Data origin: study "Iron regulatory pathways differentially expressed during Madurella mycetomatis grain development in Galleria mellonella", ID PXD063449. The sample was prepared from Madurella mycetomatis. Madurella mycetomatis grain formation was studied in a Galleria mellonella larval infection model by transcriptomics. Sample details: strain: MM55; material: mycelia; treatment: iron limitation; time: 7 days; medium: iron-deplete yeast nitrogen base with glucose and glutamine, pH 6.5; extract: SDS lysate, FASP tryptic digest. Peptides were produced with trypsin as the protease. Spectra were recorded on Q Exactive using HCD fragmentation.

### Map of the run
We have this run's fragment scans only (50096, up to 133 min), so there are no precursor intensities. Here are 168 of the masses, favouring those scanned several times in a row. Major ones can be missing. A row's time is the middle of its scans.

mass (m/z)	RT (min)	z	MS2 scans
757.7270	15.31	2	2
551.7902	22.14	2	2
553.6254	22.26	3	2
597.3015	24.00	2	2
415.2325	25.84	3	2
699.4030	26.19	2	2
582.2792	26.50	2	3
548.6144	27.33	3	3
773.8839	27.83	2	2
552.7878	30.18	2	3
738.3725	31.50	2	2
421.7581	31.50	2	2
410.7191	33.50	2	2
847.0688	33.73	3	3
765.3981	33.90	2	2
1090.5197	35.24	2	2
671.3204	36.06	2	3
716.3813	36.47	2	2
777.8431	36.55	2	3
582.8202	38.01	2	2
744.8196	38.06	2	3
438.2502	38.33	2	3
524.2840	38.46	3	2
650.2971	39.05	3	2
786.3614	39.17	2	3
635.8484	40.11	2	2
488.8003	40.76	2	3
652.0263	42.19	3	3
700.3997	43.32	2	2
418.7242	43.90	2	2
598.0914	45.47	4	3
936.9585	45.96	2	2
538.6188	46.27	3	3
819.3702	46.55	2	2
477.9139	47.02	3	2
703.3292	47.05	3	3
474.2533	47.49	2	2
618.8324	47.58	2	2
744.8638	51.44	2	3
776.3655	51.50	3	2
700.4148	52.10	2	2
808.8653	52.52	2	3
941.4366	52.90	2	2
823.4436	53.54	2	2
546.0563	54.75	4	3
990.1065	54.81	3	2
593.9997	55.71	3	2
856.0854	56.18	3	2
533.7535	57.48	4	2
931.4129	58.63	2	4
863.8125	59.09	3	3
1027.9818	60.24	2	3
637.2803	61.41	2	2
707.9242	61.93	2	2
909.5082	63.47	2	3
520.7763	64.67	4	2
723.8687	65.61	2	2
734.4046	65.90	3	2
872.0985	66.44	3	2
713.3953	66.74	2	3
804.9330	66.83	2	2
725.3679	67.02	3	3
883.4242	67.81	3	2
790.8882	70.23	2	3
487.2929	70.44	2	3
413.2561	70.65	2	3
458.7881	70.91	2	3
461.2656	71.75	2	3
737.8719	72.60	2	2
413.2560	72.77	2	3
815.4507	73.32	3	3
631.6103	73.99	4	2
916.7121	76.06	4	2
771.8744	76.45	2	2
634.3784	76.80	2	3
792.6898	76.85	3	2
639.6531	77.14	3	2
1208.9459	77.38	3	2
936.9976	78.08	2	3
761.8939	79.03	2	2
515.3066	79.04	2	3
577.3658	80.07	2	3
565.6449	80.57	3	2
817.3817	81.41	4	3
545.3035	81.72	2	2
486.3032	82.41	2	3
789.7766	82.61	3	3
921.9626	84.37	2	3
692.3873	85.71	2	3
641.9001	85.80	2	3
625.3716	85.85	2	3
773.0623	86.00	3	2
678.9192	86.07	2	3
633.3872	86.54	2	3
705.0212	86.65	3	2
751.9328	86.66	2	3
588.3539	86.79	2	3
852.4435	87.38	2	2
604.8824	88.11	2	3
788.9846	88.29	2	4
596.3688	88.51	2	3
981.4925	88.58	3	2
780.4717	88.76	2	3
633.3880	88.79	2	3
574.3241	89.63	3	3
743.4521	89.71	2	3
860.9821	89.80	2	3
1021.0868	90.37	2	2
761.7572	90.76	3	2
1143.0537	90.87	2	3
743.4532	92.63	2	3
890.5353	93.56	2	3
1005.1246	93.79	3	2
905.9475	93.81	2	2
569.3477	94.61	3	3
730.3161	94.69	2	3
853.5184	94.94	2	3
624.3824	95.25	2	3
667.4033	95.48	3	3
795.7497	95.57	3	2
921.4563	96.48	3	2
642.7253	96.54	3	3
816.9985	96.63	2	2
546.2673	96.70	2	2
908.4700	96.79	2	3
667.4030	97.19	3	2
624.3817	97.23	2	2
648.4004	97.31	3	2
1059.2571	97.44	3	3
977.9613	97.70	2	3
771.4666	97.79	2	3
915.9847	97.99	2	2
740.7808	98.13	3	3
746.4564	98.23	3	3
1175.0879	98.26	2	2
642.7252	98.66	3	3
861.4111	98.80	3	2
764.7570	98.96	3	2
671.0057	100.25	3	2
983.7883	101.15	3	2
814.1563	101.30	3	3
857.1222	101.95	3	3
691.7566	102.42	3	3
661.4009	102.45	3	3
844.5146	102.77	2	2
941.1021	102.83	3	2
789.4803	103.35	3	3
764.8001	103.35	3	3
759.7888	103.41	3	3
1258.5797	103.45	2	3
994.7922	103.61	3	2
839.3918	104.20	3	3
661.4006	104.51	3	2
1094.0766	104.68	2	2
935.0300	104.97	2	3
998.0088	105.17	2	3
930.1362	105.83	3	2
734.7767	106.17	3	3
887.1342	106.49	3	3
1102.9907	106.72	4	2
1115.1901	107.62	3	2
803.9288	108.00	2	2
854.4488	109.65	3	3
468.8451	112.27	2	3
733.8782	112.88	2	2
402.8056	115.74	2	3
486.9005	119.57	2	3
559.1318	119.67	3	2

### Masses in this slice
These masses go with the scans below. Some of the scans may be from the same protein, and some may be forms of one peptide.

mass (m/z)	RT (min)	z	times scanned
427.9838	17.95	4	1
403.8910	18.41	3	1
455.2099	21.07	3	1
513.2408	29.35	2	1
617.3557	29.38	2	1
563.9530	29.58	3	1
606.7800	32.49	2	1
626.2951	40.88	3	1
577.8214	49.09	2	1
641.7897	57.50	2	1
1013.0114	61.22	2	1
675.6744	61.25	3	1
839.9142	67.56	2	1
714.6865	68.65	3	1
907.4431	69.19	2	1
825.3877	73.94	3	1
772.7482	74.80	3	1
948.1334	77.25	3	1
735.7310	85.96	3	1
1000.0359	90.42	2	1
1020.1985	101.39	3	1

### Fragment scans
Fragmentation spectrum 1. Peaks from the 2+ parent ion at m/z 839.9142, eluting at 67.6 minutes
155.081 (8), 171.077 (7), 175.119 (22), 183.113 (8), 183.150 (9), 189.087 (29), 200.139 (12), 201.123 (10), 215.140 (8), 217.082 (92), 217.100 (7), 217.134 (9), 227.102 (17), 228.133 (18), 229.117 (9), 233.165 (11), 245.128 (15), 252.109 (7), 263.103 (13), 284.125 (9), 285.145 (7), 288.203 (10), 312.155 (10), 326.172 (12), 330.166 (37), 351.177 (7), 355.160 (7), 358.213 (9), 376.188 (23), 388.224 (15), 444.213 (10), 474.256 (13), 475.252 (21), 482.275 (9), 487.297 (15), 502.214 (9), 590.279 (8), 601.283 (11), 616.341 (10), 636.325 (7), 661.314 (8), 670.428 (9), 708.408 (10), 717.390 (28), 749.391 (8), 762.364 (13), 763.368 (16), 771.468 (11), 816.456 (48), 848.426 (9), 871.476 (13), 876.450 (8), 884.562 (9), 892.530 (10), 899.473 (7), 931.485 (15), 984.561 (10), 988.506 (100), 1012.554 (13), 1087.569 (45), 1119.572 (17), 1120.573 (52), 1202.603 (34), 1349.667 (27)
Top candidate: SEIFDVGDVTEVVNR (almost certain)
Source protein: Vesicular-fusion protein SEC18 (MMYC01_201954, A0A175WES9)
Peak identities:
155.081 8 none
171.077 7 none
175.119 22 y1
183.113 8 int VT-18
183.150 9 none
189.087 29 a2
200.139 12 none
201.123 10 int VT
215.140 8 none
217.082 92 b2
217.100 7 none
217.134 9 none
227.102 17 none
228.133 18 none
229.117 9 int EV
233.165 11 none
245.128 15 none
252.109 7 none
263.103 13 int FD
284.125 9 none
285.145 7 none
288.203 10 none
312.155 10 b3-18
326.172 12 none
330.166 37 b3
351.177 7 none
355.160 7 none
358.213 9 none
376.188 23 int IFD
388.224 15 none
444.213 10 none
474.256 13 none
475.252 21 int IFDV
482.275 9 none
487.297 15 y4
502.214 9 none
590.279 8 none
601.283 11 none
616.341 10 y5
636.325 7 none
661.314 8 none
670.428 9 none
708.408 10 none
717.390 28 y6
749.391 8 none
762.364 13 none
763.368 16 none
771.468 11 none
816.456 48 y7
848.426 9 none
871.476 13 none
876.450 8 none
884.562 9 none
892.530 10 none
899.473 7 none
931.485 15 y8
984.561 10 none
988.506 100 y9
1012.554 13 none
1087.569 45 y10
1119.572 17 none
1120.573 52 none
1202.603 34 y11
1349.667 27 y12

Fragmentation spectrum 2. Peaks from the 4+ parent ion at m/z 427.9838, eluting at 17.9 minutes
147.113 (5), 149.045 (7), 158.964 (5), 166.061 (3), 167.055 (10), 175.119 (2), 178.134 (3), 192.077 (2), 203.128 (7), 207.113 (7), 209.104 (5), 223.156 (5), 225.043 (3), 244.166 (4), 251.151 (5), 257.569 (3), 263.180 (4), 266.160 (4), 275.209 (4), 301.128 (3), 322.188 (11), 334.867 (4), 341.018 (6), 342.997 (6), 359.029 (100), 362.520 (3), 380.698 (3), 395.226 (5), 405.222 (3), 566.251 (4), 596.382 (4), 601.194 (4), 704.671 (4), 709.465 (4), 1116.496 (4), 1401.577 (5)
Top candidate: AYHKQQDEIAHIKK (highly likely)
Source protein: ABC transporter ATP-binding protein ARB1 (MMYC01_206137, A0A175W1Z3)
Peak identities:
147.113 5 y1
149.045 7 none
158.964 5 none
166.061 3 none
167.055 10 none
175.119 2 none
178.134 3 none
192.077 2 none
203.128 7 none
207.113 7 a2
209.104 5 none
223.156 5 none
225.043 3 none
244.166 4 none
251.151 5 none
257.569 3 none
263.180 4 y4(2+)
266.160 4 none
275.209 4 y2
301.128 3 none
322.188 11 none
334.867 4 none
341.018 6 none
342.997 6 none
359.029 100 none
362.520 3 none
380.698 3 none
395.226 5 none
405.222 3 none
566.251 4 none
596.382 4 y5
601.194 4 none
704.671 4 none
709.465 4 y6
1116.496 4 none
1401.577 5 none

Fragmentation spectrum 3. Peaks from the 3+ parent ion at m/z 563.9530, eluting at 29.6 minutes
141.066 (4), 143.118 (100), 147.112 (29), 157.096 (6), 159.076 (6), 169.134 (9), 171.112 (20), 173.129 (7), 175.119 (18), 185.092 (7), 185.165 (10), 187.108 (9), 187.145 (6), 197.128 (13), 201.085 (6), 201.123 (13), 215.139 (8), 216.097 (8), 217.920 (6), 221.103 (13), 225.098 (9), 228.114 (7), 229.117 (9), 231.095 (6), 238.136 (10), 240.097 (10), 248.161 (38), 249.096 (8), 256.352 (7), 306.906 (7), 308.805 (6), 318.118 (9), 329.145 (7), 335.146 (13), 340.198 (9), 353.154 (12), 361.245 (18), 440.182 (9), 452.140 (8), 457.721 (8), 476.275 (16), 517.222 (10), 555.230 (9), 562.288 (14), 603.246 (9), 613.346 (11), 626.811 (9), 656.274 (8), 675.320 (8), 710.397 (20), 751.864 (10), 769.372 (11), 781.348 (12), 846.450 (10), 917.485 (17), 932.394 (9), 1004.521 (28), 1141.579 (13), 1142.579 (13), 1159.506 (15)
Top candidate: GLYSQHSAEQLDLTK (almost certain)
Source protein: ABC transporter ATP-binding protein ARB1 (MMYC01_206137, A0A175W1Z3)
Peak identities:
141.066 4 int SA-18
143.118 100 a2
147.112 29 y1
157.096 6 none
159.076 6 int SA
169.134 9 none
171.112 20 b2
173.129 7 none
175.119 18 none
185.092 7 none
185.165 10 none
187.108 9 none
187.145 6 int LT-28
197.128 13 int LT-18
201.085 6 int AE
201.123 13 int LD-28
215.139 8 int LT
216.097 8 int SQ
217.920 6 none
221.103 13 none
225.098 9 int HS
228.114 7 none
229.117 9 int LD
231.095 6 none
238.136 10 none
240.097 10 none
248.161 38 y2
249.096 8 none
256.352 7 none
306.906 7 none
308.805 6 none
318.118 9 none
329.145 7 int AEQ
335.146 13 int SQH-18
340.198 9 none
353.154 12 int SQH
361.245 18 y3
440.182 9 none
452.140 8 none
457.721 8 none
476.275 16 y4
517.222 10 none
555.230 9 none
562.288 14 y10-18(2+)
603.246 9 none
613.346 11 none
626.811 9 y11-17(2+)
656.274 8 none
675.320 8 none
710.397 20 none
751.864 10 y13-17(2+)
769.372 11 none
781.348 12 none
846.450 10 y7
917.485 17 y8
932.394 9 none
1004.521 28 y9
1141.579 13 y10
1142.579 13 y10 13C
1159.506 15 none

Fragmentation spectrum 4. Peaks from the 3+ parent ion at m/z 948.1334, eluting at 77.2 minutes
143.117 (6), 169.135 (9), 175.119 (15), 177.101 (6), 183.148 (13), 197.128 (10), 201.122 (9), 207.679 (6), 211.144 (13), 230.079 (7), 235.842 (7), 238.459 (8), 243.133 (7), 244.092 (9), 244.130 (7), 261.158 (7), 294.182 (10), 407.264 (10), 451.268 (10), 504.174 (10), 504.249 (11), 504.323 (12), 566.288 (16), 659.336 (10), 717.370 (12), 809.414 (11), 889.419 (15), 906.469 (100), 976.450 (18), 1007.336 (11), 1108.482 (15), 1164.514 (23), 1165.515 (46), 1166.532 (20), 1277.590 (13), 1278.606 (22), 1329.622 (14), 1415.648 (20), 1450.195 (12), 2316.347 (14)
Top candidate: LPPPVLSFDNVTFSYSGDPKDDLYR (highly likely)
Source protein: ABC transporter ATP-binding protein ARB1 (MMYC01_206137, A0A175W1Z3)
Peak identities:
143.117 6 none
169.135 9 none
175.119 15 y1
177.101 6 none
183.148 13 a2
197.128 10 none
201.122 9 none
207.679 6 none
211.144 13 b2
230.079 7 none
235.842 7 none
238.459 8 none
243.133 7 none
244.092 9 none
244.130 7 none
261.158 7 none
294.182 10 int PPV
407.264 10 int PPVL
451.268 10 y3
504.174 10 none
504.249 11 none
504.323 12 b5
566.288 16 y4
659.336 10 int PVLSFD
717.370 12 none
809.414 11 y6
889.419 15 none
906.469 100 y7
976.450 18 none
1007.336 11 none
1108.482 15 none
1164.514 23 none
1165.515 46 none
1166.532 20 none
1277.590 13 none
1278.606 22 none
1329.622 14 none
1415.648 20 y12
1450.195 12 none
2316.347 14 none

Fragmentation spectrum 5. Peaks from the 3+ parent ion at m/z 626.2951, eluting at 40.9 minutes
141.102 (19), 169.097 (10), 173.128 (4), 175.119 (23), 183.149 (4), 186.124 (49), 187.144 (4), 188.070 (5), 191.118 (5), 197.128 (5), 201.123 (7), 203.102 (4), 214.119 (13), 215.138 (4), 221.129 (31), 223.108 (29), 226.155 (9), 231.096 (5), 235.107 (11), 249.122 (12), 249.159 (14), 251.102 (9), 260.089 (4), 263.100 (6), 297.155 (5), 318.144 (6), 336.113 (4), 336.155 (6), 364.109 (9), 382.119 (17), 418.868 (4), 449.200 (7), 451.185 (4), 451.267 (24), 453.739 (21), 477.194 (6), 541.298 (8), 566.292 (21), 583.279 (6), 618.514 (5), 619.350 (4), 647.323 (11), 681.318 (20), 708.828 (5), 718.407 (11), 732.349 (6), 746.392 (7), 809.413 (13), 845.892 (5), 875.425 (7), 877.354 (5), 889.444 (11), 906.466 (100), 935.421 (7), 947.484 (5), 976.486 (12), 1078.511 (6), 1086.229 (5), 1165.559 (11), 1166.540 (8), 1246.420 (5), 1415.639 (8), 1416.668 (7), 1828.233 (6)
Against scan 4, the neutral mass is about 965.51 Da lighter. Shared peaks include scan 4's y1, y3, y4, y6, y7 and y12.
Top candidate: NVTFSYSGDPKDDLYR (almost certain)
Source protein: ABC transporter ATP-binding protein ARB1 (MMYC01_206137, A0A175W1Z3)
Peak identities:
141.102 19 none
169.097 10 none
173.128 4 int VT-28
175.119 23 y1
183.149 4 none
186.124 49 a2
187.144 4 none
188.070 5 none
191.118 5 none
197.128 5 none
201.123 7 int VT
203.102 4 none
214.119 13 b2
215.138 4 none
221.129 31 int TF-28
223.108 29 int SY-28
226.155 9 int PK
231.096 5 none
235.107 11 int FS
249.122 12 int TF
249.159 14 none
251.102 9 int SY
260.089 4 int SGD
263.100 6 none
297.155 5 b3-18
318.144 6 int TFS-18
336.113 4 none
336.155 6 int TFS
364.109 9 none
382.119 17 none
418.868 4 none
449.200 7 none
451.185 4 none
451.267 24 y3
453.739 21 y7(2+)
477.194 6 none
541.298 8 none
566.292 21 y4
583.279 6 y10(2+)
618.514 5 none
619.350 4 none
647.323 11 none
681.318 20 y5
708.828 5 none
718.407 11 none
732.349 6 none
746.392 7 none
809.413 13 y6
845.892 5 none
875.425 7 none
877.354 5 none
889.444 11 y7-17
906.466 100 y7
935.421 7 none
947.484 5 none
976.486 12 none
1078.511 6 y9
1086.229 5 none
1165.559 11 y10
1166.540 8 none
1246.420 5 none
1415.639 8 y12
1416.668 7 none
1828.233 6 none

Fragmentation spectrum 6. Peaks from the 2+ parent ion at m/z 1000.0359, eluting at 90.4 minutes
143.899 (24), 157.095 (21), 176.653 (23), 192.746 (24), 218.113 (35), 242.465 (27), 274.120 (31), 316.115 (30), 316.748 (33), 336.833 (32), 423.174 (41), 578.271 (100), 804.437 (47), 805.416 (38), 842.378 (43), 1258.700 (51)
Top candidate: LDGVDQLNNILLIGMTNR (about even)
Source protein: Vesicular-fusion protein SEC18 (MMYC01_201954, A0A175WES9), if the peptide is right
Peak identities:
143.899 24 none
157.095 21 none
176.653 23 none
192.746 24 none
218.113 35 none
242.465 27 none
274.120 31 none
316.115 30 none
316.748 33 none
336.833 32 none
423.174 41 none
578.271 100 y5
804.437 47 y7
805.416 38 none
842.378 43 none
1258.700 51 y11

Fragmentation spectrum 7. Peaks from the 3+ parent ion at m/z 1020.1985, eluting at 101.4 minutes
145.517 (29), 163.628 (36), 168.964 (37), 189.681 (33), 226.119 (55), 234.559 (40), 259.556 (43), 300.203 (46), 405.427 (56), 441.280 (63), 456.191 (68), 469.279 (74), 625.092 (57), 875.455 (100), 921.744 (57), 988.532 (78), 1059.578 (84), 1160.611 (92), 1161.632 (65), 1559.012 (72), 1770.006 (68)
Top candidate: AGGLGIIPGGFDFSPSSPQLTALTNELTAAR (about even)
Source protein: Nitronate monooxygenase (MMYC01_201483, A0A175WDZ6), if the peptide is right
Peak identities:
145.517 29 none
163.628 36 none
168.964 37 none
189.681 33 none
226.119 55 none
234.559 40 none
259.556 43 none
300.203 46 none
405.427 56 none
441.280 63 a6
456.191 68 none
469.279 74 b6
625.092 57 none
875.455 100 y8
921.744 57 none
988.532 78 y9
1059.578 84 y10
1160.611 92 y11
1161.632 65 none
1559.012 72 none
1770.006 68 none

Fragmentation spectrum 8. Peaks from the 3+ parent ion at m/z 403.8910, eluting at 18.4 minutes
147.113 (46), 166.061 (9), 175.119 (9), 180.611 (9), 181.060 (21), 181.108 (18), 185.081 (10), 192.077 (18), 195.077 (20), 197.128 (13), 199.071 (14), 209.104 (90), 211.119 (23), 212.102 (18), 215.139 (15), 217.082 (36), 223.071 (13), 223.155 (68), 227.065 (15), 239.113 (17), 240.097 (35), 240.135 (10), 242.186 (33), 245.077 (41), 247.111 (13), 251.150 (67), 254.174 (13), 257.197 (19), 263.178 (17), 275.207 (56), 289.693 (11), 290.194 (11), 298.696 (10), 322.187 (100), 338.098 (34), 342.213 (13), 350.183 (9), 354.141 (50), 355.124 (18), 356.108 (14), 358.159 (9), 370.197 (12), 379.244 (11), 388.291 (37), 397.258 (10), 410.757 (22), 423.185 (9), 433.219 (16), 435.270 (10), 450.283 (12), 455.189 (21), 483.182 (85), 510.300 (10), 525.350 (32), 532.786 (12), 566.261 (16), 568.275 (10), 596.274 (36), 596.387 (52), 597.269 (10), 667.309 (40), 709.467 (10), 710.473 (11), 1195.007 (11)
Compared with scan 2, the neutral mass is about 499.25 Da lighter. The peaks in common include that scan's y1, y2, y4(2+), y5 and y6.
Top candidate: QQDEIAHIKK (almost certain)
Source protein: ABC transporter ATP-binding protein ARB1 (MMYC01_206137, A0A175W1Z3)
Peak identities:
147.113 46 y1
166.061 9 none
175.119 9 none
180.611 9 none
181.060 21 none
181.108 18 none
185.081 10 none
192.077 18 none
195.077 20 none
197.128 13 none
199.071 14 none
209.104 90 none
211.119 23 none
212.102 18 none
215.139 15 none
217.082 36 none
223.071 13 none
223.155 68 none
227.065 15 none
239.113 17 b2-18
240.097 35 b2-17
240.135 10 none
242.186 33 none
245.077 41 none
247.111 13 none
251.150 67 none
254.174 13 none
257.197 19 y2-18
263.178 17 y4(2+)
275.207 56 y2
289.693 11 none
290.194 11 none
298.696 10 y5(2+)
322.187 100 int IAH
338.098 34 none
342.213 13 none
350.183 9 none
354.141 50 b3-18
355.124 18 b3-17
356.108 14 none
358.159 9 int DEI
370.197 12 none
379.244 11 int HIK
388.291 37 y3
397.258 10 none
410.757 22 y7-18(2+)
423.185 9 none
433.219 16 none
435.270 10 int IAHI
450.283 12 int AHIK
455.189 21 none
483.182 85 b4-18
510.300 10 none
525.350 32 y4
532.786 12 y9-17(2+)
566.261 16 none
568.275 10 none
596.274 36 none
596.387 52 y5
597.269 10 none
667.309 40 b6-18
709.467 10 y6
710.473 11 none
1195.007 11 none

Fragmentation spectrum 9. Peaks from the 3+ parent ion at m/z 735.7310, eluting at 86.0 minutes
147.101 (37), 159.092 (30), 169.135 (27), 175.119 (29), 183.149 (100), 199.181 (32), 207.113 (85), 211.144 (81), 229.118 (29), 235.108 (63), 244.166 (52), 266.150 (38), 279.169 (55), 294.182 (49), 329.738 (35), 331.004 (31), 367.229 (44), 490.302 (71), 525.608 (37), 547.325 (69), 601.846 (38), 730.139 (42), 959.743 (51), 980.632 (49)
Top candidate: no reliable match

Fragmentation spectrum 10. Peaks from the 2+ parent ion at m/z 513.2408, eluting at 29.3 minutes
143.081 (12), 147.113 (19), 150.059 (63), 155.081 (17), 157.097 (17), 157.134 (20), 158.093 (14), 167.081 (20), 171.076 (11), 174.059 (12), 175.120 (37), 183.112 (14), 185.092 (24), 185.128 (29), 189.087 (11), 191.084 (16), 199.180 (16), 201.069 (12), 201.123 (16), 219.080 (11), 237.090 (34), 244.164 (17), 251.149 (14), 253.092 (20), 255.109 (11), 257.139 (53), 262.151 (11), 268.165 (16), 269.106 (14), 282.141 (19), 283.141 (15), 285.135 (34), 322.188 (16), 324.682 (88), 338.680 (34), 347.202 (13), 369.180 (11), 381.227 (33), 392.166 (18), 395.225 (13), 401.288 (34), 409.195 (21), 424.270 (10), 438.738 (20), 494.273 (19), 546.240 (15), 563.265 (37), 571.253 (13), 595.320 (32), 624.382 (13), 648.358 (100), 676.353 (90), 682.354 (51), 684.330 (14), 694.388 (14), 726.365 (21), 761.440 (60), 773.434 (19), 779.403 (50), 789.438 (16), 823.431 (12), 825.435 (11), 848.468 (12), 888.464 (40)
Top candidate: MDPSTFATR (highly likely)
Source protein: ABC transporter ATP-binding protein ARB1 (MMYC01_206137, A0A175W1Z3)
Peak identities:
143.081 12 none
147.113 19 none
150.059 63 none
155.081 17 none
157.097 17 none
157.134 20 none
158.093 14 y1-17
167.081 20 none
171.076 11 none
174.059 12 none
175.120 37 y1
183.112 14 none
185.092 24 none
185.128 29 none
189.087 11 none
191.084 16 none
199.180 16 none
201.069 12 none
201.123 16 none
219.080 11 a2
237.090 34 none
244.164 17 none
251.149 14 none
253.092 20 none
255.109 11 none
257.139 53 none
262.151 11 none
268.165 16 none
269.106 14 none
282.141 19 none
283.141 15 none
285.135 34 none
322.188 16 none
324.682 88 none
338.680 34 none
347.202 13 y3
369.180 11 none
381.227 33 none
392.166 18 none
395.225 13 none
401.288 34 none
409.195 21 none
424.270 10 none
438.738 20 none
494.273 19 y4
546.240 15 none
563.265 37 none
571.253 13 none
595.320 32 y5
624.382 13 none
648.358 100 none
676.353 90 none
682.354 51 y6
684.330 14 none
694.388 14 none
726.365 21 none
761.440 60 none
773.434 19 none
779.403 50 y7
789.438 16 none
823.431 12 none
825.435 11 none
848.468 12 none
888.464 40 none

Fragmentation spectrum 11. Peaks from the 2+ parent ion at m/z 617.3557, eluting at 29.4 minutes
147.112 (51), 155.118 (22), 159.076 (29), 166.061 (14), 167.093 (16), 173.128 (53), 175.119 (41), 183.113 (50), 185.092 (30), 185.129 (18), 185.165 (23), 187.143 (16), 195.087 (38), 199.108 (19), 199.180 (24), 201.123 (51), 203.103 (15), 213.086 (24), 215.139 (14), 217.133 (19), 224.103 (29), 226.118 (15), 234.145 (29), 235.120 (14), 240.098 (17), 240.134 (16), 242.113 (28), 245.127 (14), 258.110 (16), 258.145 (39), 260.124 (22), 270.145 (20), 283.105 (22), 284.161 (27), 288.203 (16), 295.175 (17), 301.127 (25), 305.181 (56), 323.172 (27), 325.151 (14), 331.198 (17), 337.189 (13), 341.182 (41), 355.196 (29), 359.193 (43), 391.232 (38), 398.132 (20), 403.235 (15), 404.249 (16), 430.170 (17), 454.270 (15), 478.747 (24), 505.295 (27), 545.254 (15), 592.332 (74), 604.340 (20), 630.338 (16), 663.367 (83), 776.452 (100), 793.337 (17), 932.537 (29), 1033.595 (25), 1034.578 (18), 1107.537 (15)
Top candidate: VTTGVLASTVASK (almost certain)
Source protein: ABC transporter ATP-binding protein ARB1 (MMYC01_206137, A0A175W1Z3)
Peak identities:
147.112 51 y1
155.118 22 none
159.076 29 int TG
166.061 14 none
167.093 16 none
173.128 53 a2
175.119 41 none
183.113 50 b2-18
185.092 30 int TT-18
185.129 18 int LA
185.165 23 none
187.143 16 none
195.087 38 none
199.108 19 none
199.180 24 none
201.123 51 b2
203.103 15 int TT
213.086 24 none
215.139 14 none
217.133 19 none
224.103 29 none
226.118 15 none
234.145 29 y2
235.120 14 none
240.098 17 none
240.134 16 int TGV-18
242.113 28 int TTG-18
245.127 14 none
258.110 16 none
258.145 39 int TGV
260.124 22 int TTG
270.145 20 none
283.105 22 none
284.161 27 b3-18
288.203 16 none
295.175 17 none
301.127 25 none
305.181 56 y3
323.172 27 none
325.151 14 none
331.198 17 a4
337.189 13 none
341.182 41 b4-18
355.196 29 none
359.193 43 b4
391.232 38 none
398.132 20 none
403.235 15 none
404.249 16 y4
430.170 17 none
454.270 15 none
478.747 24 none
505.295 27 y5
545.254 15 none
592.332 74 y6
604.340 20 none
630.338 16 none
663.367 83 y7
776.452 100 y8
793.337 17 none
932.537 29 y10
1033.595 25 y11
1034.578 18 none
1107.537 15 none

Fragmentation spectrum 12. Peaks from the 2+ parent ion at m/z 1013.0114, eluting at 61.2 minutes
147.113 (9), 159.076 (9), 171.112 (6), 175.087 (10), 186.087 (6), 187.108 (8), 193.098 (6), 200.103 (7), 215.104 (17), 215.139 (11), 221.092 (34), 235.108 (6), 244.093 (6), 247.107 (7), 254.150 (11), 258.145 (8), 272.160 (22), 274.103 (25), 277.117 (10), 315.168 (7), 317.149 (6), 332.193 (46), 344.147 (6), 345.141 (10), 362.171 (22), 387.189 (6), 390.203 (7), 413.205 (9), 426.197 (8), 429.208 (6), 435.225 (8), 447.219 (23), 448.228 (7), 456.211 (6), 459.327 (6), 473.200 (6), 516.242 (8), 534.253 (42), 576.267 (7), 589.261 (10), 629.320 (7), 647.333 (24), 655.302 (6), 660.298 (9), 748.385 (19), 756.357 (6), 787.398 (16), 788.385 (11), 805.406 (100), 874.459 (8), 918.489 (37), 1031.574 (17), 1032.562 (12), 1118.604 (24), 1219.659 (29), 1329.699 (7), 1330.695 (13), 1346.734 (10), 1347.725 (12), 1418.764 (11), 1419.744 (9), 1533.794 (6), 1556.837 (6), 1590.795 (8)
Top candidate: YGLTGDAQTSLIGTLSDGQK (almost certain)
Source protein: ABC transporter ATP-binding protein ARB1 (MMYC01_206137, A0A175W1Z3)
Peak identities:
147.113 9 y1
159.076 9 int TG
171.112 6 int GL
175.087 10 none
186.087 6 int GQ
187.108 8 none
193.098 6 a2
200.103 7 int AQ
215.104 17 none
215.139 11 int LT
221.092 34 b2
235.108 6 none
244.093 6 int GDA
247.107 7 none
254.150 11 int GLT-18
258.145 8 y2-17
272.160 22 int GLT
274.103 25 int TGD
277.117 10 none
315.168 7 y3-17
317.149 6 none
332.193 46 y3
344.147 6 none
345.141 10 int TGDA
362.171 22 none
387.189 6 int LTGD
390.203 7 none
413.205 9 none
426.197 8 none
429.208 6 y4-18
435.225 8 b4
447.219 23 y4
448.228 7 none
456.211 6 none
459.327 6 none
473.200 6 none
516.242 8 y5-18
534.253 42 y5
576.267 7 none
589.261 10 b6-18
629.320 7 y6-18
647.333 24 y6
655.302 6 none
660.298 9 b7-18
748.385 19 y7
756.357 6 none
787.398 16 y8-18
788.385 11 y8-17
805.406 100 y8
874.459 8 none
918.489 37 y9
1031.574 17 y10
1032.562 12 none
1118.604 24 y11
1219.659 29 y12
1329.699 7 y13-18
1330.695 13 y13-17
1346.734 10 none
1347.725 12 y13
1418.764 11 none
1419.744 9 none
1533.794 6 none
1556.837 6 none
1590.795 8 y16
Probable co-eluting peptide: VDFVDVEYADENSPLSAETASQNVALKK [z=3] - 215.104 -> b2, 362.171 -> b3, 459.327 -> y4, 576.267 -> b5, 1346.734 -> y13

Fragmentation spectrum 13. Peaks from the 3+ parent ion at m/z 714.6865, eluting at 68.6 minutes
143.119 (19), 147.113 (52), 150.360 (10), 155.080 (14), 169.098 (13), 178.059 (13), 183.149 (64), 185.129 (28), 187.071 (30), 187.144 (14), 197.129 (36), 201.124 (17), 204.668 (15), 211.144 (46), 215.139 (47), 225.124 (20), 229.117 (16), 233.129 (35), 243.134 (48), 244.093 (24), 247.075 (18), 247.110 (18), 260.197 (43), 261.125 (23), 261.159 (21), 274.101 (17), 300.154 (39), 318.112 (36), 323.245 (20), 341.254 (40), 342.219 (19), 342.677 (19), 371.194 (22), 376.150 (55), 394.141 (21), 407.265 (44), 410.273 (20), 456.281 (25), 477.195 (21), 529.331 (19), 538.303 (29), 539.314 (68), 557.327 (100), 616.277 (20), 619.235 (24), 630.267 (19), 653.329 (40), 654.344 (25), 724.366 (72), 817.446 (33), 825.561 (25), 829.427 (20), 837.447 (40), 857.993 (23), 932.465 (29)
Top candidate: KLVDTPYDQDELADMFIK with an M+1 precursor (almost certain)
Source protein: Vesicular-fusion protein SEC18 (MMYC01_201954, A0A175WES9)
Peak identities:
143.119 19 none
147.113 52 y1
150.360 10 none
155.080 14 none
169.098 13 none
178.059 13 none
183.149 64 none
185.129 28 none
187.071 30 none
187.144 14 none
197.129 36 none
201.124 17 none
204.668 15 none
211.144 46 none
215.139 47 none
225.124 20 none
229.117 16 none
233.129 35 none
243.134 48 none
244.093 24 none
247.075 18 none
247.110 18 none
260.197 43 y2
261.125 23 none
261.159 21 none
274.101 17 none
300.154 39 int LAD
318.112 36 int ADM
323.245 20 b3-18
341.254 40 b3
342.219 19 none
342.677 19 none
371.194 22 none
376.150 55 int PYD
394.141 21 int DMF
407.265 44 y3
410.273 20 none
456.281 25 b4
477.195 21 int DTPY
529.331 19 a5
538.303 29 y4
539.314 68 b5-18
557.327 100 b5
616.277 20 none
619.235 24 int PYDQD
630.267 19 none
653.329 40 y5
654.344 25 none
724.366 72 y6
817.446 33 b7
825.561 25 none
829.427 20 none
837.447 40 y7
857.993 23 none
932.465 29 b8

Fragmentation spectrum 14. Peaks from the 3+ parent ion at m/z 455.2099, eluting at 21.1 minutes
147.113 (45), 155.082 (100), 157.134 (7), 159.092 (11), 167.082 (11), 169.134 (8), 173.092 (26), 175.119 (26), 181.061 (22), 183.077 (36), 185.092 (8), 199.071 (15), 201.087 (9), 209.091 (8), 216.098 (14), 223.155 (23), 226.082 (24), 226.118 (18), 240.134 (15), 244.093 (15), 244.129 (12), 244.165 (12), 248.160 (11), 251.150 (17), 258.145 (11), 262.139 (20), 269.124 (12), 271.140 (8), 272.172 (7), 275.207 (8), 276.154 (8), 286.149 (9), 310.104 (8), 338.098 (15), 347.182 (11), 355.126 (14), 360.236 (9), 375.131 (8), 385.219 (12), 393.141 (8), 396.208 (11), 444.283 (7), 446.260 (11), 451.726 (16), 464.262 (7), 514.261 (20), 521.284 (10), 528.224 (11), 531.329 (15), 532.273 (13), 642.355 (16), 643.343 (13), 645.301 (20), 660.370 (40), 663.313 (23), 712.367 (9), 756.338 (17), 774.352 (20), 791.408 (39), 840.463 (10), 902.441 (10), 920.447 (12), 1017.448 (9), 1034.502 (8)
Top candidate: EAENEMERLDK (almost certain)
Source protein: ABC transporter ATP-binding protein ARB1 (MMYC01_206137, A0A175W1Z3)
Peak identities:
147.113 45 y1
155.082 100 none
157.134 7 none
159.092 11 none
167.082 11 none
169.134 8 none
173.092 26 a2
175.119 26 none
181.061 22 none
183.077 36 b2-18
185.092 8 none
199.071 15 none
201.087 9 b2
209.091 8 none
216.098 14 none
223.155 23 none
226.082 24 none
226.118 18 none
240.134 15 none
244.093 15 none
244.129 12 y2-18
244.165 12 none
248.160 11 none
251.150 17 none
258.145 11 none
262.139 20 y2
269.124 12 none
271.140 8 none
272.172 7 none
275.207 8 none
276.154 8 none
286.149 9 none
310.104 8 none
338.098 15 none
347.182 11 none
355.126 14 none
360.236 9 none
375.131 8 int NEM
385.219 12 int RLD
393.141 8 none
396.208 11 y6(2+)
444.283 7 none
446.260 11 none
451.726 16 y7-18(2+)
464.262 7 none
514.261 20 int ERLD
521.284 10 none
528.224 11 none
531.329 15 y4
532.273 13 none
642.355 16 y5-18
643.343 13 y5-17
645.301 20 none
660.370 40 y5
663.313 23 none
712.367 9 none
756.338 17 none
774.352 20 none
791.408 39 y6
840.463 10 none
902.441 10 y7-18
920.447 12 y7
1017.448 9 none
1034.502 8 y8

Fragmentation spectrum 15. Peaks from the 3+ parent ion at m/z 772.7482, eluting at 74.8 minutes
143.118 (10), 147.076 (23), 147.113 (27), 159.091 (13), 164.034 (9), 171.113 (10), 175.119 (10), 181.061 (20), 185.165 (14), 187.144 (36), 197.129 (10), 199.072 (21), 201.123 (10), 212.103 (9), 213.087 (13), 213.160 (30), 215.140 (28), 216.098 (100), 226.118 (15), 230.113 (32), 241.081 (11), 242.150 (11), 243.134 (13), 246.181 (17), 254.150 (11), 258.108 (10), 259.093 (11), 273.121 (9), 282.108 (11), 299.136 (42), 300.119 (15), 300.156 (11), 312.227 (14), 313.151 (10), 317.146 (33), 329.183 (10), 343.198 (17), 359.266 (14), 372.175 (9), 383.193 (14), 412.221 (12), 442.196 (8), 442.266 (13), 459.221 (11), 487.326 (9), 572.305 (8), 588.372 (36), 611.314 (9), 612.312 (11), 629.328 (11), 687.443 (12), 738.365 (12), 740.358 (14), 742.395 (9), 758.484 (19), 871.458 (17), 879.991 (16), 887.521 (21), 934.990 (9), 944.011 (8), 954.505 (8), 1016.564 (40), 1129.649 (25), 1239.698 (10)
Top candidate: SQTLEGLSDKQIEEAVTQLVK (almost certain)
Source protein: NADH dehydrogenase [ubiquinone] 1 alpha subcomplex subunit 2 (MMYC01_203971, A0A175W6V0)
Peak identities:
143.118 10 int GL-28
147.076 23 none
147.113 27 y1
159.091 13 none
164.034 9 none
171.113 10 int GL
175.119 10 none
181.061 20 none
185.165 14 int LV-28
187.144 36 int TL-28
197.129 10 int TL-18
199.072 21 b2-17
201.123 10 int LS
212.103 9 int QT-18
213.087 13 none
213.160 30 int LV
215.140 28 int TL
216.098 100 b2
226.118 15 none
230.113 32 int QT
241.081 11 int EE-18
242.150 11 int QI
243.134 13 int LE
246.181 17 y2
254.150 11 none
258.108 10 none
259.093 11 int EE
273.121 9 none
282.108 11 none
299.136 42 b3-18
300.119 15 b3-17
300.156 11 int LEG
312.227 14 none
313.151 10 none
317.146 33 b3
329.183 10 int VTQ
343.198 17 int QTL
359.266 14 y3
372.175 9 int IEE
383.193 14 none
412.221 12 b4-18
442.196 8 none
442.266 13 int VTQL
459.221 11 int SDKQ
487.326 9 y4
572.305 8 none
588.372 36 y5
611.314 9 none
612.312 11 none
629.328 11 none
687.443 12 y6
738.365 12 none
740.358 14 none
742.395 9 none
758.484 19 y7
871.458 17 none
879.991 16 none
887.521 21 y8
934.990 9 none
944.011 8 y17(2+)
954.505 8 none
1016.564 40 y9
1129.649 25 y10
1239.698 10 y11-18

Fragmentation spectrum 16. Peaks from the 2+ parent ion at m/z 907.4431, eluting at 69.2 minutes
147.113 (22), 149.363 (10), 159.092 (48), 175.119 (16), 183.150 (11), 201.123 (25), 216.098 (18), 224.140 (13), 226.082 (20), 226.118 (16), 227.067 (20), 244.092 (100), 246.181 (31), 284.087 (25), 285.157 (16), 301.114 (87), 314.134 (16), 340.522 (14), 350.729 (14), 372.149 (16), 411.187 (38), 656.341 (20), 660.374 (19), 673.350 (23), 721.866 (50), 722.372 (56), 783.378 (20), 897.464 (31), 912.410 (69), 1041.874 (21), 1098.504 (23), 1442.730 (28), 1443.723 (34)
Top candidate: NEGAPPTDMGALEWVVK (highly likely)
Source protein: ABC transporter ATP-binding protein ARB1 (MMYC01_206137, A0A175W1Z3)
Peak identities:
147.113 22 y1
149.363 10 none
159.092 48 imm W
175.119 16 none
183.150 11 none
201.123 25 none
216.098 18 a2
224.140 13 none
226.082 20 b2-18
226.118 16 int GAP
227.067 20 b2-17
244.092 100 b2
246.181 31 y2
284.087 25 b3-17
285.157 16 none
301.114 87 b3
314.134 16 int PTD
340.522 14 none
350.729 14 none
372.149 16 b4
411.187 38 int PPTD
656.341 20 none
660.374 19 y5
673.350 23 y12(2+)
721.866 50 y13(2+)
722.372 56 y13(2+) 13C
783.378 20 none
897.464 31 none
912.410 69 none
1041.874 21 none
1098.504 23 none
1442.730 28 y13
1443.723 34 y13 13C

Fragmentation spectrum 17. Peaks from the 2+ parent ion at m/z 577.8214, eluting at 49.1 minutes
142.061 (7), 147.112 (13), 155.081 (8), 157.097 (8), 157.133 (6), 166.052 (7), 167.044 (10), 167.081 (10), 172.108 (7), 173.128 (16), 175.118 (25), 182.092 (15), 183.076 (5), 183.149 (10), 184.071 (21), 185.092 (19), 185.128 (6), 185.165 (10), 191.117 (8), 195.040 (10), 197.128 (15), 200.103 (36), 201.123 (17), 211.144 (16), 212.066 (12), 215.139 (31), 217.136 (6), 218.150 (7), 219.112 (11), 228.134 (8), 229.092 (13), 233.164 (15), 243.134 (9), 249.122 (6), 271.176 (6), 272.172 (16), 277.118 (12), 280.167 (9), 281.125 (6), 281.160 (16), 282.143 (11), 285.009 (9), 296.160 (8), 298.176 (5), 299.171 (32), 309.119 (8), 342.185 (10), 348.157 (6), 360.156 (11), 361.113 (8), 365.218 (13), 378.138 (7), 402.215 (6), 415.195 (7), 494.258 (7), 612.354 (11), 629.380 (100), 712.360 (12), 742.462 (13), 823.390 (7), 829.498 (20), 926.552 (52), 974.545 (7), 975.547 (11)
Top candidate: NNPSIPIMLR (almost certain)
Source protein: NADH dehydrogenase [ubiquinone] 1 alpha subcomplex subunit 2 (MMYC01_203971, A0A175W6V0)
Peak identities:
142.061 7 none
147.112 13 none
155.081 8 none
157.097 8 none
157.133 6 none
166.052 7 none
167.044 10 none
167.081 10 none
172.108 7 none
173.128 16 none
175.118 25 y1
182.092 15 none
183.076 5 none
183.149 10 none
184.071 21 none
185.092 19 none
185.128 6 none
185.165 10 none
191.117 8 none
195.040 10 none
197.128 15 none
200.103 36 none
201.123 17 none
211.144 16 none
212.066 12 b2-17
215.139 31 none
217.136 6 none
218.150 7 none
219.112 11 none
228.134 8 none
229.092 13 b2
233.164 15 none
243.134 9 none
249.122 6 none
271.176 6 y2-17
272.172 16 none
277.118 12 none
280.167 9 int PSI-18
281.125 6 none
281.160 16 none
282.143 11 none
285.009 9 none
296.160 8 none
298.176 5 int PSI
299.171 32 none
309.119 8 b3-17
342.185 10 int PIM
348.157 6 none
360.156 11 none
361.113 8 none
365.218 13 none
378.138 7 none
402.215 6 y3-17
415.195 7 none
494.258 7 none
612.354 11 y5-17
629.380 100 y5
712.360 12 none
742.462 13 y6
823.390 7 none
829.498 20 y7
926.552 52 y8
974.545 7 none
975.547 11 none

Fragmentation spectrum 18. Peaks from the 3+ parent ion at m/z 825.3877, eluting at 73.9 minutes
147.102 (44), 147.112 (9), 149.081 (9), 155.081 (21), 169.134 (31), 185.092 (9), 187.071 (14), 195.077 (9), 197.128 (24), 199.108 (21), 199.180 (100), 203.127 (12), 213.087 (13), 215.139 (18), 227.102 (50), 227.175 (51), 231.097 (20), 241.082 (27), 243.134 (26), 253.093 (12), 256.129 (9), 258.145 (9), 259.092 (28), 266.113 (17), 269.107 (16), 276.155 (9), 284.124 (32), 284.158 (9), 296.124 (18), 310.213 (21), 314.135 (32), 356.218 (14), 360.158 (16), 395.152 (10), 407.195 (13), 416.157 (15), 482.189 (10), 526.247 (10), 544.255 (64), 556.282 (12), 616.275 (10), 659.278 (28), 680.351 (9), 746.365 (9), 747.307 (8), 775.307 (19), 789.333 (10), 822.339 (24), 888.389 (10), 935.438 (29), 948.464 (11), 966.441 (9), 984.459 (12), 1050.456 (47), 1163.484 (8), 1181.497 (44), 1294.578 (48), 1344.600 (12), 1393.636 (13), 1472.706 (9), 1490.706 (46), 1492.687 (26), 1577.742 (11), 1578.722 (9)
Top candidate: LLEEEGPESPVLMDLYDHMEK (almost certain)
Source protein: ABC transporter ATP-binding protein ARB1 (MMYC01_206137, A0A175W1Z3)
Peak identities:
147.102 44 none
147.112 9 y1
149.081 9 none
155.081 21 int GP
169.134 31 int PV-28
185.092 9 int SP
187.071 14 int EG
195.077 9 none
197.128 24 int PV
199.108 21 int PE-28
199.180 100 a2
203.127 12 none
213.087 13 none
215.139 18 int LE-28
227.102 50 int PE
227.175 51 b2
231.097 20 int EE-28
241.082 27 int EE-18
243.134 26 int LE
253.093 12 int DH
256.129 9 none
258.145 9 y2-18
259.092 28 int EE
266.113 17 int EGP-18
269.107 16 int HM
276.155 9 y2
284.124 32 int EGP
284.158 9 int SPV
296.124 18 int PES-18
310.213 21 int PVL
314.135 32 int PES
356.218 14 b3
360.158 16 int LMD
395.152 10 none
407.195 13 y3
416.157 15 int YDH
482.189 10 none
526.247 10 y4-18
544.255 64 y4
556.282 12 int PVLMD
616.275 10 none
659.278 28 y5
680.351 9 none
746.365 9 none
747.307 8 none
775.307 19 none
789.333 10 none
822.339 24 y6
888.389 10 none
935.438 29 y7
948.464 11 none
966.441 9 b9-18
984.459 12 b9
1050.456 47 y8
1163.484 8 y9-18
1181.497 44 y9
1294.578 48 y10
1344.600 12 none
1393.636 13 y11
1472.706 9 y12-18
1490.706 46 y12
1492.687 26 none
1577.742 11 y13
1578.722 9 none

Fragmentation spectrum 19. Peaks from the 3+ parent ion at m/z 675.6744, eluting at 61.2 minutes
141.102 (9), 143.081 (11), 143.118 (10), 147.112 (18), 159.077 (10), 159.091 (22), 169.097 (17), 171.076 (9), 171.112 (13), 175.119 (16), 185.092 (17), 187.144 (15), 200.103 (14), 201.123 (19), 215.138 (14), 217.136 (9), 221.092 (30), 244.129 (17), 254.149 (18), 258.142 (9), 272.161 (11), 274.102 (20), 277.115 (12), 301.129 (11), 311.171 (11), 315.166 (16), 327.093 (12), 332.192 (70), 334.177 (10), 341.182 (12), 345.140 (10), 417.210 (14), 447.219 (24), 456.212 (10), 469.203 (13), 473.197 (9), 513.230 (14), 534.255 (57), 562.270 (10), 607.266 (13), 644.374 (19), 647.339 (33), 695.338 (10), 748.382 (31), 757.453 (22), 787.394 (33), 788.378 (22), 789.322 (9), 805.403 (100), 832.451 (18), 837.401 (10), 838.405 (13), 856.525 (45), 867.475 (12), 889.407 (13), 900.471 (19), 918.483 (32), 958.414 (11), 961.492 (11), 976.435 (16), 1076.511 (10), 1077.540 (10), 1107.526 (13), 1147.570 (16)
Same neutral mass as scan 12, at another charge and at about the same time. The peaks in common include scan 12's y1, y3, y4, y5, y6, y7, y8 and y9.
Top candidate: YGLTGDAQTSLIGTLSDGQK (almost certain)
Source protein: ABC transporter ATP-binding protein ARB1 (MMYC01_206137, A0A175W1Z3)
Peak identities:
141.102 9 none
143.081 11 none
143.118 10 int GL-28
147.112 18 y1
159.077 10 int TG
159.091 22 none
169.097 17 none
171.076 9 none
171.112 13 int GL
175.119 16 none
185.092 17 none
187.144 15 int LT-28
200.103 14 int AQ
201.123 19 int SL
215.138 14 int LT
217.136 9 none
221.092 30 b2
244.129 17 none
254.149 18 int GLT-18
258.142 9 y2-17
272.161 11 int GLT
274.102 20 int TGD
277.115 12 none
301.129 11 none
311.171 11 none
315.166 16 y3-17
327.093 12 none
332.192 70 y3
334.177 10 b3
341.182 12 none
345.140 10 int TGDA
417.210 14 b4-18
447.219 24 y4
456.212 10 none
469.203 13 none
473.197 9 none
513.230 14 none
534.255 57 y5
562.270 10 none
607.266 13 b6
644.374 19 none
647.339 33 y6
695.338 10 none
748.382 31 y7
757.453 22 none
787.394 33 y8-18
788.378 22 y8-17
789.322 9 none
805.403 100 y8
832.451 18 none
837.401 10 none
838.405 13 none
856.525 45 none
867.475 12 none
889.407 13 b9-18
900.471 19 y9-18
918.483 32 y9
958.414 11 none
961.492 11 none
976.435 16 b10-18
1076.511 10 none
1077.540 10 none
1107.526 13 b11
1147.570 16 none

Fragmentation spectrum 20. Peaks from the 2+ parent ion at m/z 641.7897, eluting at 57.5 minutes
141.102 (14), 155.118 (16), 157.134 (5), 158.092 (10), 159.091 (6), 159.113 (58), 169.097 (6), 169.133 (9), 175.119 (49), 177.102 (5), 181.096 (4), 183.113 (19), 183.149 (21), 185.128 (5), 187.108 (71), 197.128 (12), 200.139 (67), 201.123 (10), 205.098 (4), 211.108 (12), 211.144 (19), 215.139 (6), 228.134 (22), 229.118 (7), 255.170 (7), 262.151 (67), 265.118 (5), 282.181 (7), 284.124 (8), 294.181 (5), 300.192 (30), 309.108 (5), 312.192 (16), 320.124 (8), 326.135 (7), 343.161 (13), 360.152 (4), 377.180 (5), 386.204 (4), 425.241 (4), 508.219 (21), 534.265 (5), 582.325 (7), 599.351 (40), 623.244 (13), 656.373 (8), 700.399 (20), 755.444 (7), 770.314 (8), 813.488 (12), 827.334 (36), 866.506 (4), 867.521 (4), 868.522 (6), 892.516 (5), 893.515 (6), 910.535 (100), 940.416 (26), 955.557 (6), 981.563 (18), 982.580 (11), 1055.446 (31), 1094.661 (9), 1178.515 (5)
Top candidate: NIDLGFDMDSR (almost certain)
Source protein: ABC transporter ATP-binding protein ARB1 (MMYC01_206137, A0A175W1Z3)
Peak identities:
141.102 14 none
155.118 16 none
157.134 5 none
158.092 10 y1-17
159.091 6 none
159.113 58 none
169.097 6 none
169.133 9 none
175.119 49 y1
177.102 5 none
181.096 4 none
183.113 19 none
183.149 21 none
185.128 5 none
187.108 71 none
197.128 12 none
200.139 67 a2
201.123 10 none
205.098 4 none
211.108 12 b2-17
211.144 19 none
215.139 6 none
228.134 22 b2
229.118 7 none
255.170 7 none
262.151 67 y2
265.118 5 none
282.181 7 none
284.124 8 none
294.181 5 none
300.192 30 none
309.108 5 none
312.192 16 none
320.124 8 int GFD
326.135 7 b3-17
343.161 13 b3
360.152 4 y3-17
377.180 5 y3
386.204 4 none
425.241 4 none
508.219 21 y4
534.265 5 none
582.325 7 none
599.351 40 none
623.244 13 y5
656.373 8 none
700.399 20 none
755.444 7 none
770.314 8 y6
813.488 12 none
827.334 36 y7
866.506 4 none
867.521 4 none
868.522 6 none
892.516 5 none
893.515 6 none
910.535 100 none
940.416 26 y8
955.557 6 none
981.563 18 none
982.580 11 none
1055.446 31 y9
1094.661 9 none
1178.515 5 none

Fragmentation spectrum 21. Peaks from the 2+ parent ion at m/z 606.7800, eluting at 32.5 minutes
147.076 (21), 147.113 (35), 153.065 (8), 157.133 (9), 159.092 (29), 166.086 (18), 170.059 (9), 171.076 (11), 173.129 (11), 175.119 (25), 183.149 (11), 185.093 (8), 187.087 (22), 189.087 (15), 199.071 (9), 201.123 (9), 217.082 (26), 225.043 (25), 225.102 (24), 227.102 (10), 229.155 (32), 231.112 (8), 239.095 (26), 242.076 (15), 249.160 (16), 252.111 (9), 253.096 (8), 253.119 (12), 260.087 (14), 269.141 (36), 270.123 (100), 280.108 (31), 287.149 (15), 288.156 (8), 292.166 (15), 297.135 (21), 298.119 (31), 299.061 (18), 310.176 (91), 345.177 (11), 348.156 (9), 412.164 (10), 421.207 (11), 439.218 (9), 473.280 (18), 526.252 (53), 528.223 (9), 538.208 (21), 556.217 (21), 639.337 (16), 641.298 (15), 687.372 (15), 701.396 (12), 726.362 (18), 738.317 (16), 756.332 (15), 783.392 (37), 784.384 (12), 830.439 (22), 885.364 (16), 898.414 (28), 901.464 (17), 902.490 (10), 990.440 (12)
Top candidate: QWDGSISEYK (almost certain)
Source protein: ABC transporter ATP-binding protein ARB1 (MMYC01_206137, A0A175W1Z3)
Peak identities:
147.076 21 none
147.113 35 y1
153.065 8 none
157.133 9 none
159.092 29 imm W
166.086 18 none
170.059 9 none
171.076 11 none
173.129 11 none
175.119 25 none
183.149 11 none
185.093 8 none
187.087 22 none
189.087 15 none
199.071 9 none
201.123 9 none
217.082 26 none
225.043 25 none
225.102 24 none
227.102 10 none
229.155 32 none
231.112 8 none
239.095 26 none
242.076 15 int DGS-18
249.160 16 none
252.111 9 none
253.096 8 none
253.119 12 none
260.087 14 int DGS
269.141 36 none
270.123 100 none
280.108 31 none
287.149 15 a2
288.156 8 int SIS
292.166 15 y2-18
297.135 21 b2-18
298.119 31 b2-17
299.061 18 none
310.176 91 y2
345.177 11 int GSIS
348.156 9 none
412.164 10 b3-18
421.207 11 y3-18
439.218 9 y3
473.280 18 none
526.252 53 y4
528.223 9 none
538.208 21 none
556.217 21 b5-18
639.337 16 y5
641.298 15 none
687.372 15 none
701.396 12 none
726.362 18 y6
738.317 16 none
756.332 15 b7-18
783.392 37 y7
784.384 12 none
830.439 22 none
885.364 16 b8-18
898.414 28 y8
901.464 17 none
902.490 10 none
990.440 12 none

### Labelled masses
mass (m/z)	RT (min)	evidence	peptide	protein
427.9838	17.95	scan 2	AYHKQQDEIAHIKK	ABC transporter ATP-binding protein ARB1 (A0A175W1Z3)
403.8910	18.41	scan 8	QQDEIAHIKK	ABC transporter ATP-binding protein ARB1 (A0A175W1Z3)
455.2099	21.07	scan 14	EAENEMERLDK	ABC transporter ATP-binding protein ARB1 (A0A175W1Z3)
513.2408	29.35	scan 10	MDPSTFATR	ABC transporter ATP-binding protein ARB1 (A0A175W1Z3)
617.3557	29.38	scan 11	VTTGVLASTVASK	ABC transporter ATP-binding protein ARB1 (A0A175W1Z3)
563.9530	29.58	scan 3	GLYSQHSAEQLDLTK	ABC transporter ATP-binding protein ARB1 (A0A175W1Z3)
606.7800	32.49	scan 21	QWDGSISEYK	ABC transporter ATP-binding protein ARB1 (A0A175W1Z3)
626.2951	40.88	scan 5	NVTFSYSGDPKDDLYR	ABC transporter ATP-binding protein ARB1 (A0A175W1Z3)
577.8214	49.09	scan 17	NNPSIPIMLR	NADH dehydrogenase [ubiquinone] 1 alpha subcomplex subunit 2 (A0A175W6V0)
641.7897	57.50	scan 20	NIDLGFDMDSR	ABC transporter ATP-binding protein ARB1 (A0A175W1Z3)
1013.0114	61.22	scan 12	YGLTGDAQTSLIGTLSDGQK	ABC transporter ATP-binding protein ARB1 (A0A175W1Z3)
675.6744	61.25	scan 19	YGLTGDAQTSLIGTLSDGQK	ABC transporter ATP-binding protein ARB1 (A0A175W1Z3)
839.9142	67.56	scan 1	SEIFDVGDVTEVVNR	Vesicular-fusion protein SEC18 (A0A175WES9)
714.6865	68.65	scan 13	KLVDTPYDQDELADMFIK with an M+1 precursor	Vesicular-fusion protein SEC18 (A0A175WES9)
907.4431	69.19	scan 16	NEGAPPTDMGALEWVVK	ABC transporter ATP-binding protein ARB1 (A0A175W1Z3)
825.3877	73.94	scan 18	LLEEEGPESPVLMDLYDHMEK	ABC transporter ATP-binding protein ARB1 (A0A175W1Z3)
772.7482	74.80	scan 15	SQTLEGLSDKQIEEAVTQLVK	NADH dehydrogenase [ubiquinone] 1 alpha subcomplex subunit 2 (A0A175W6V0)
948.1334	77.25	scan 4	LPPPVLSFDNVTFSYSGDPKDDLYR	ABC transporter ATP-binding protein ARB1 (A0A175W1Z3)
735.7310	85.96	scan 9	unlabelled	-
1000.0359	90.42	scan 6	LDGVDQLNNILLIGMTNR (uncertain)	Vesicular-fusion protein SEC18 (A0A175WES9), if the peptide is right
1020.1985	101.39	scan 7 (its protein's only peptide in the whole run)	AGGLGIIPGGFDFSPSSPQLTALTNELTAAR (uncertain)	Nitronate monooxygenase (A0A175WDZ6), if the peptide is right (rests on one peptide)

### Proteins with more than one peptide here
- Scans 1 and 13: 2 peptides of Vesicular-fusion protein SEC18 (MMYC01_201954, A0A175WES9). These scans cover residues 209-226 and 786-800 of its 855 residues. Scan 6 may belong here too.
- Scans 2, 3, 4, 5, 8, 10, 11, 12, 14, 16, 18, 19, 20 and 21: 13 peptides of ABC transporter ATP-binding protein ARB1 (MMYC01_206137, A0A175W1Z3). These scans cover residues 82-94, 158-185, 190-219, 339-352, 402-437, 475-489, 516-535 and 606-615 of its 628 residues.
- Scans 15 and 17: 2 peptides of NADH dehydrogenase [ubiquinone] 1 alpha subcomplex subunit 2 (MMYC01_203971, A0A175W6V0). These scans cover residues 42-51 and 71-91 of its 94 residues.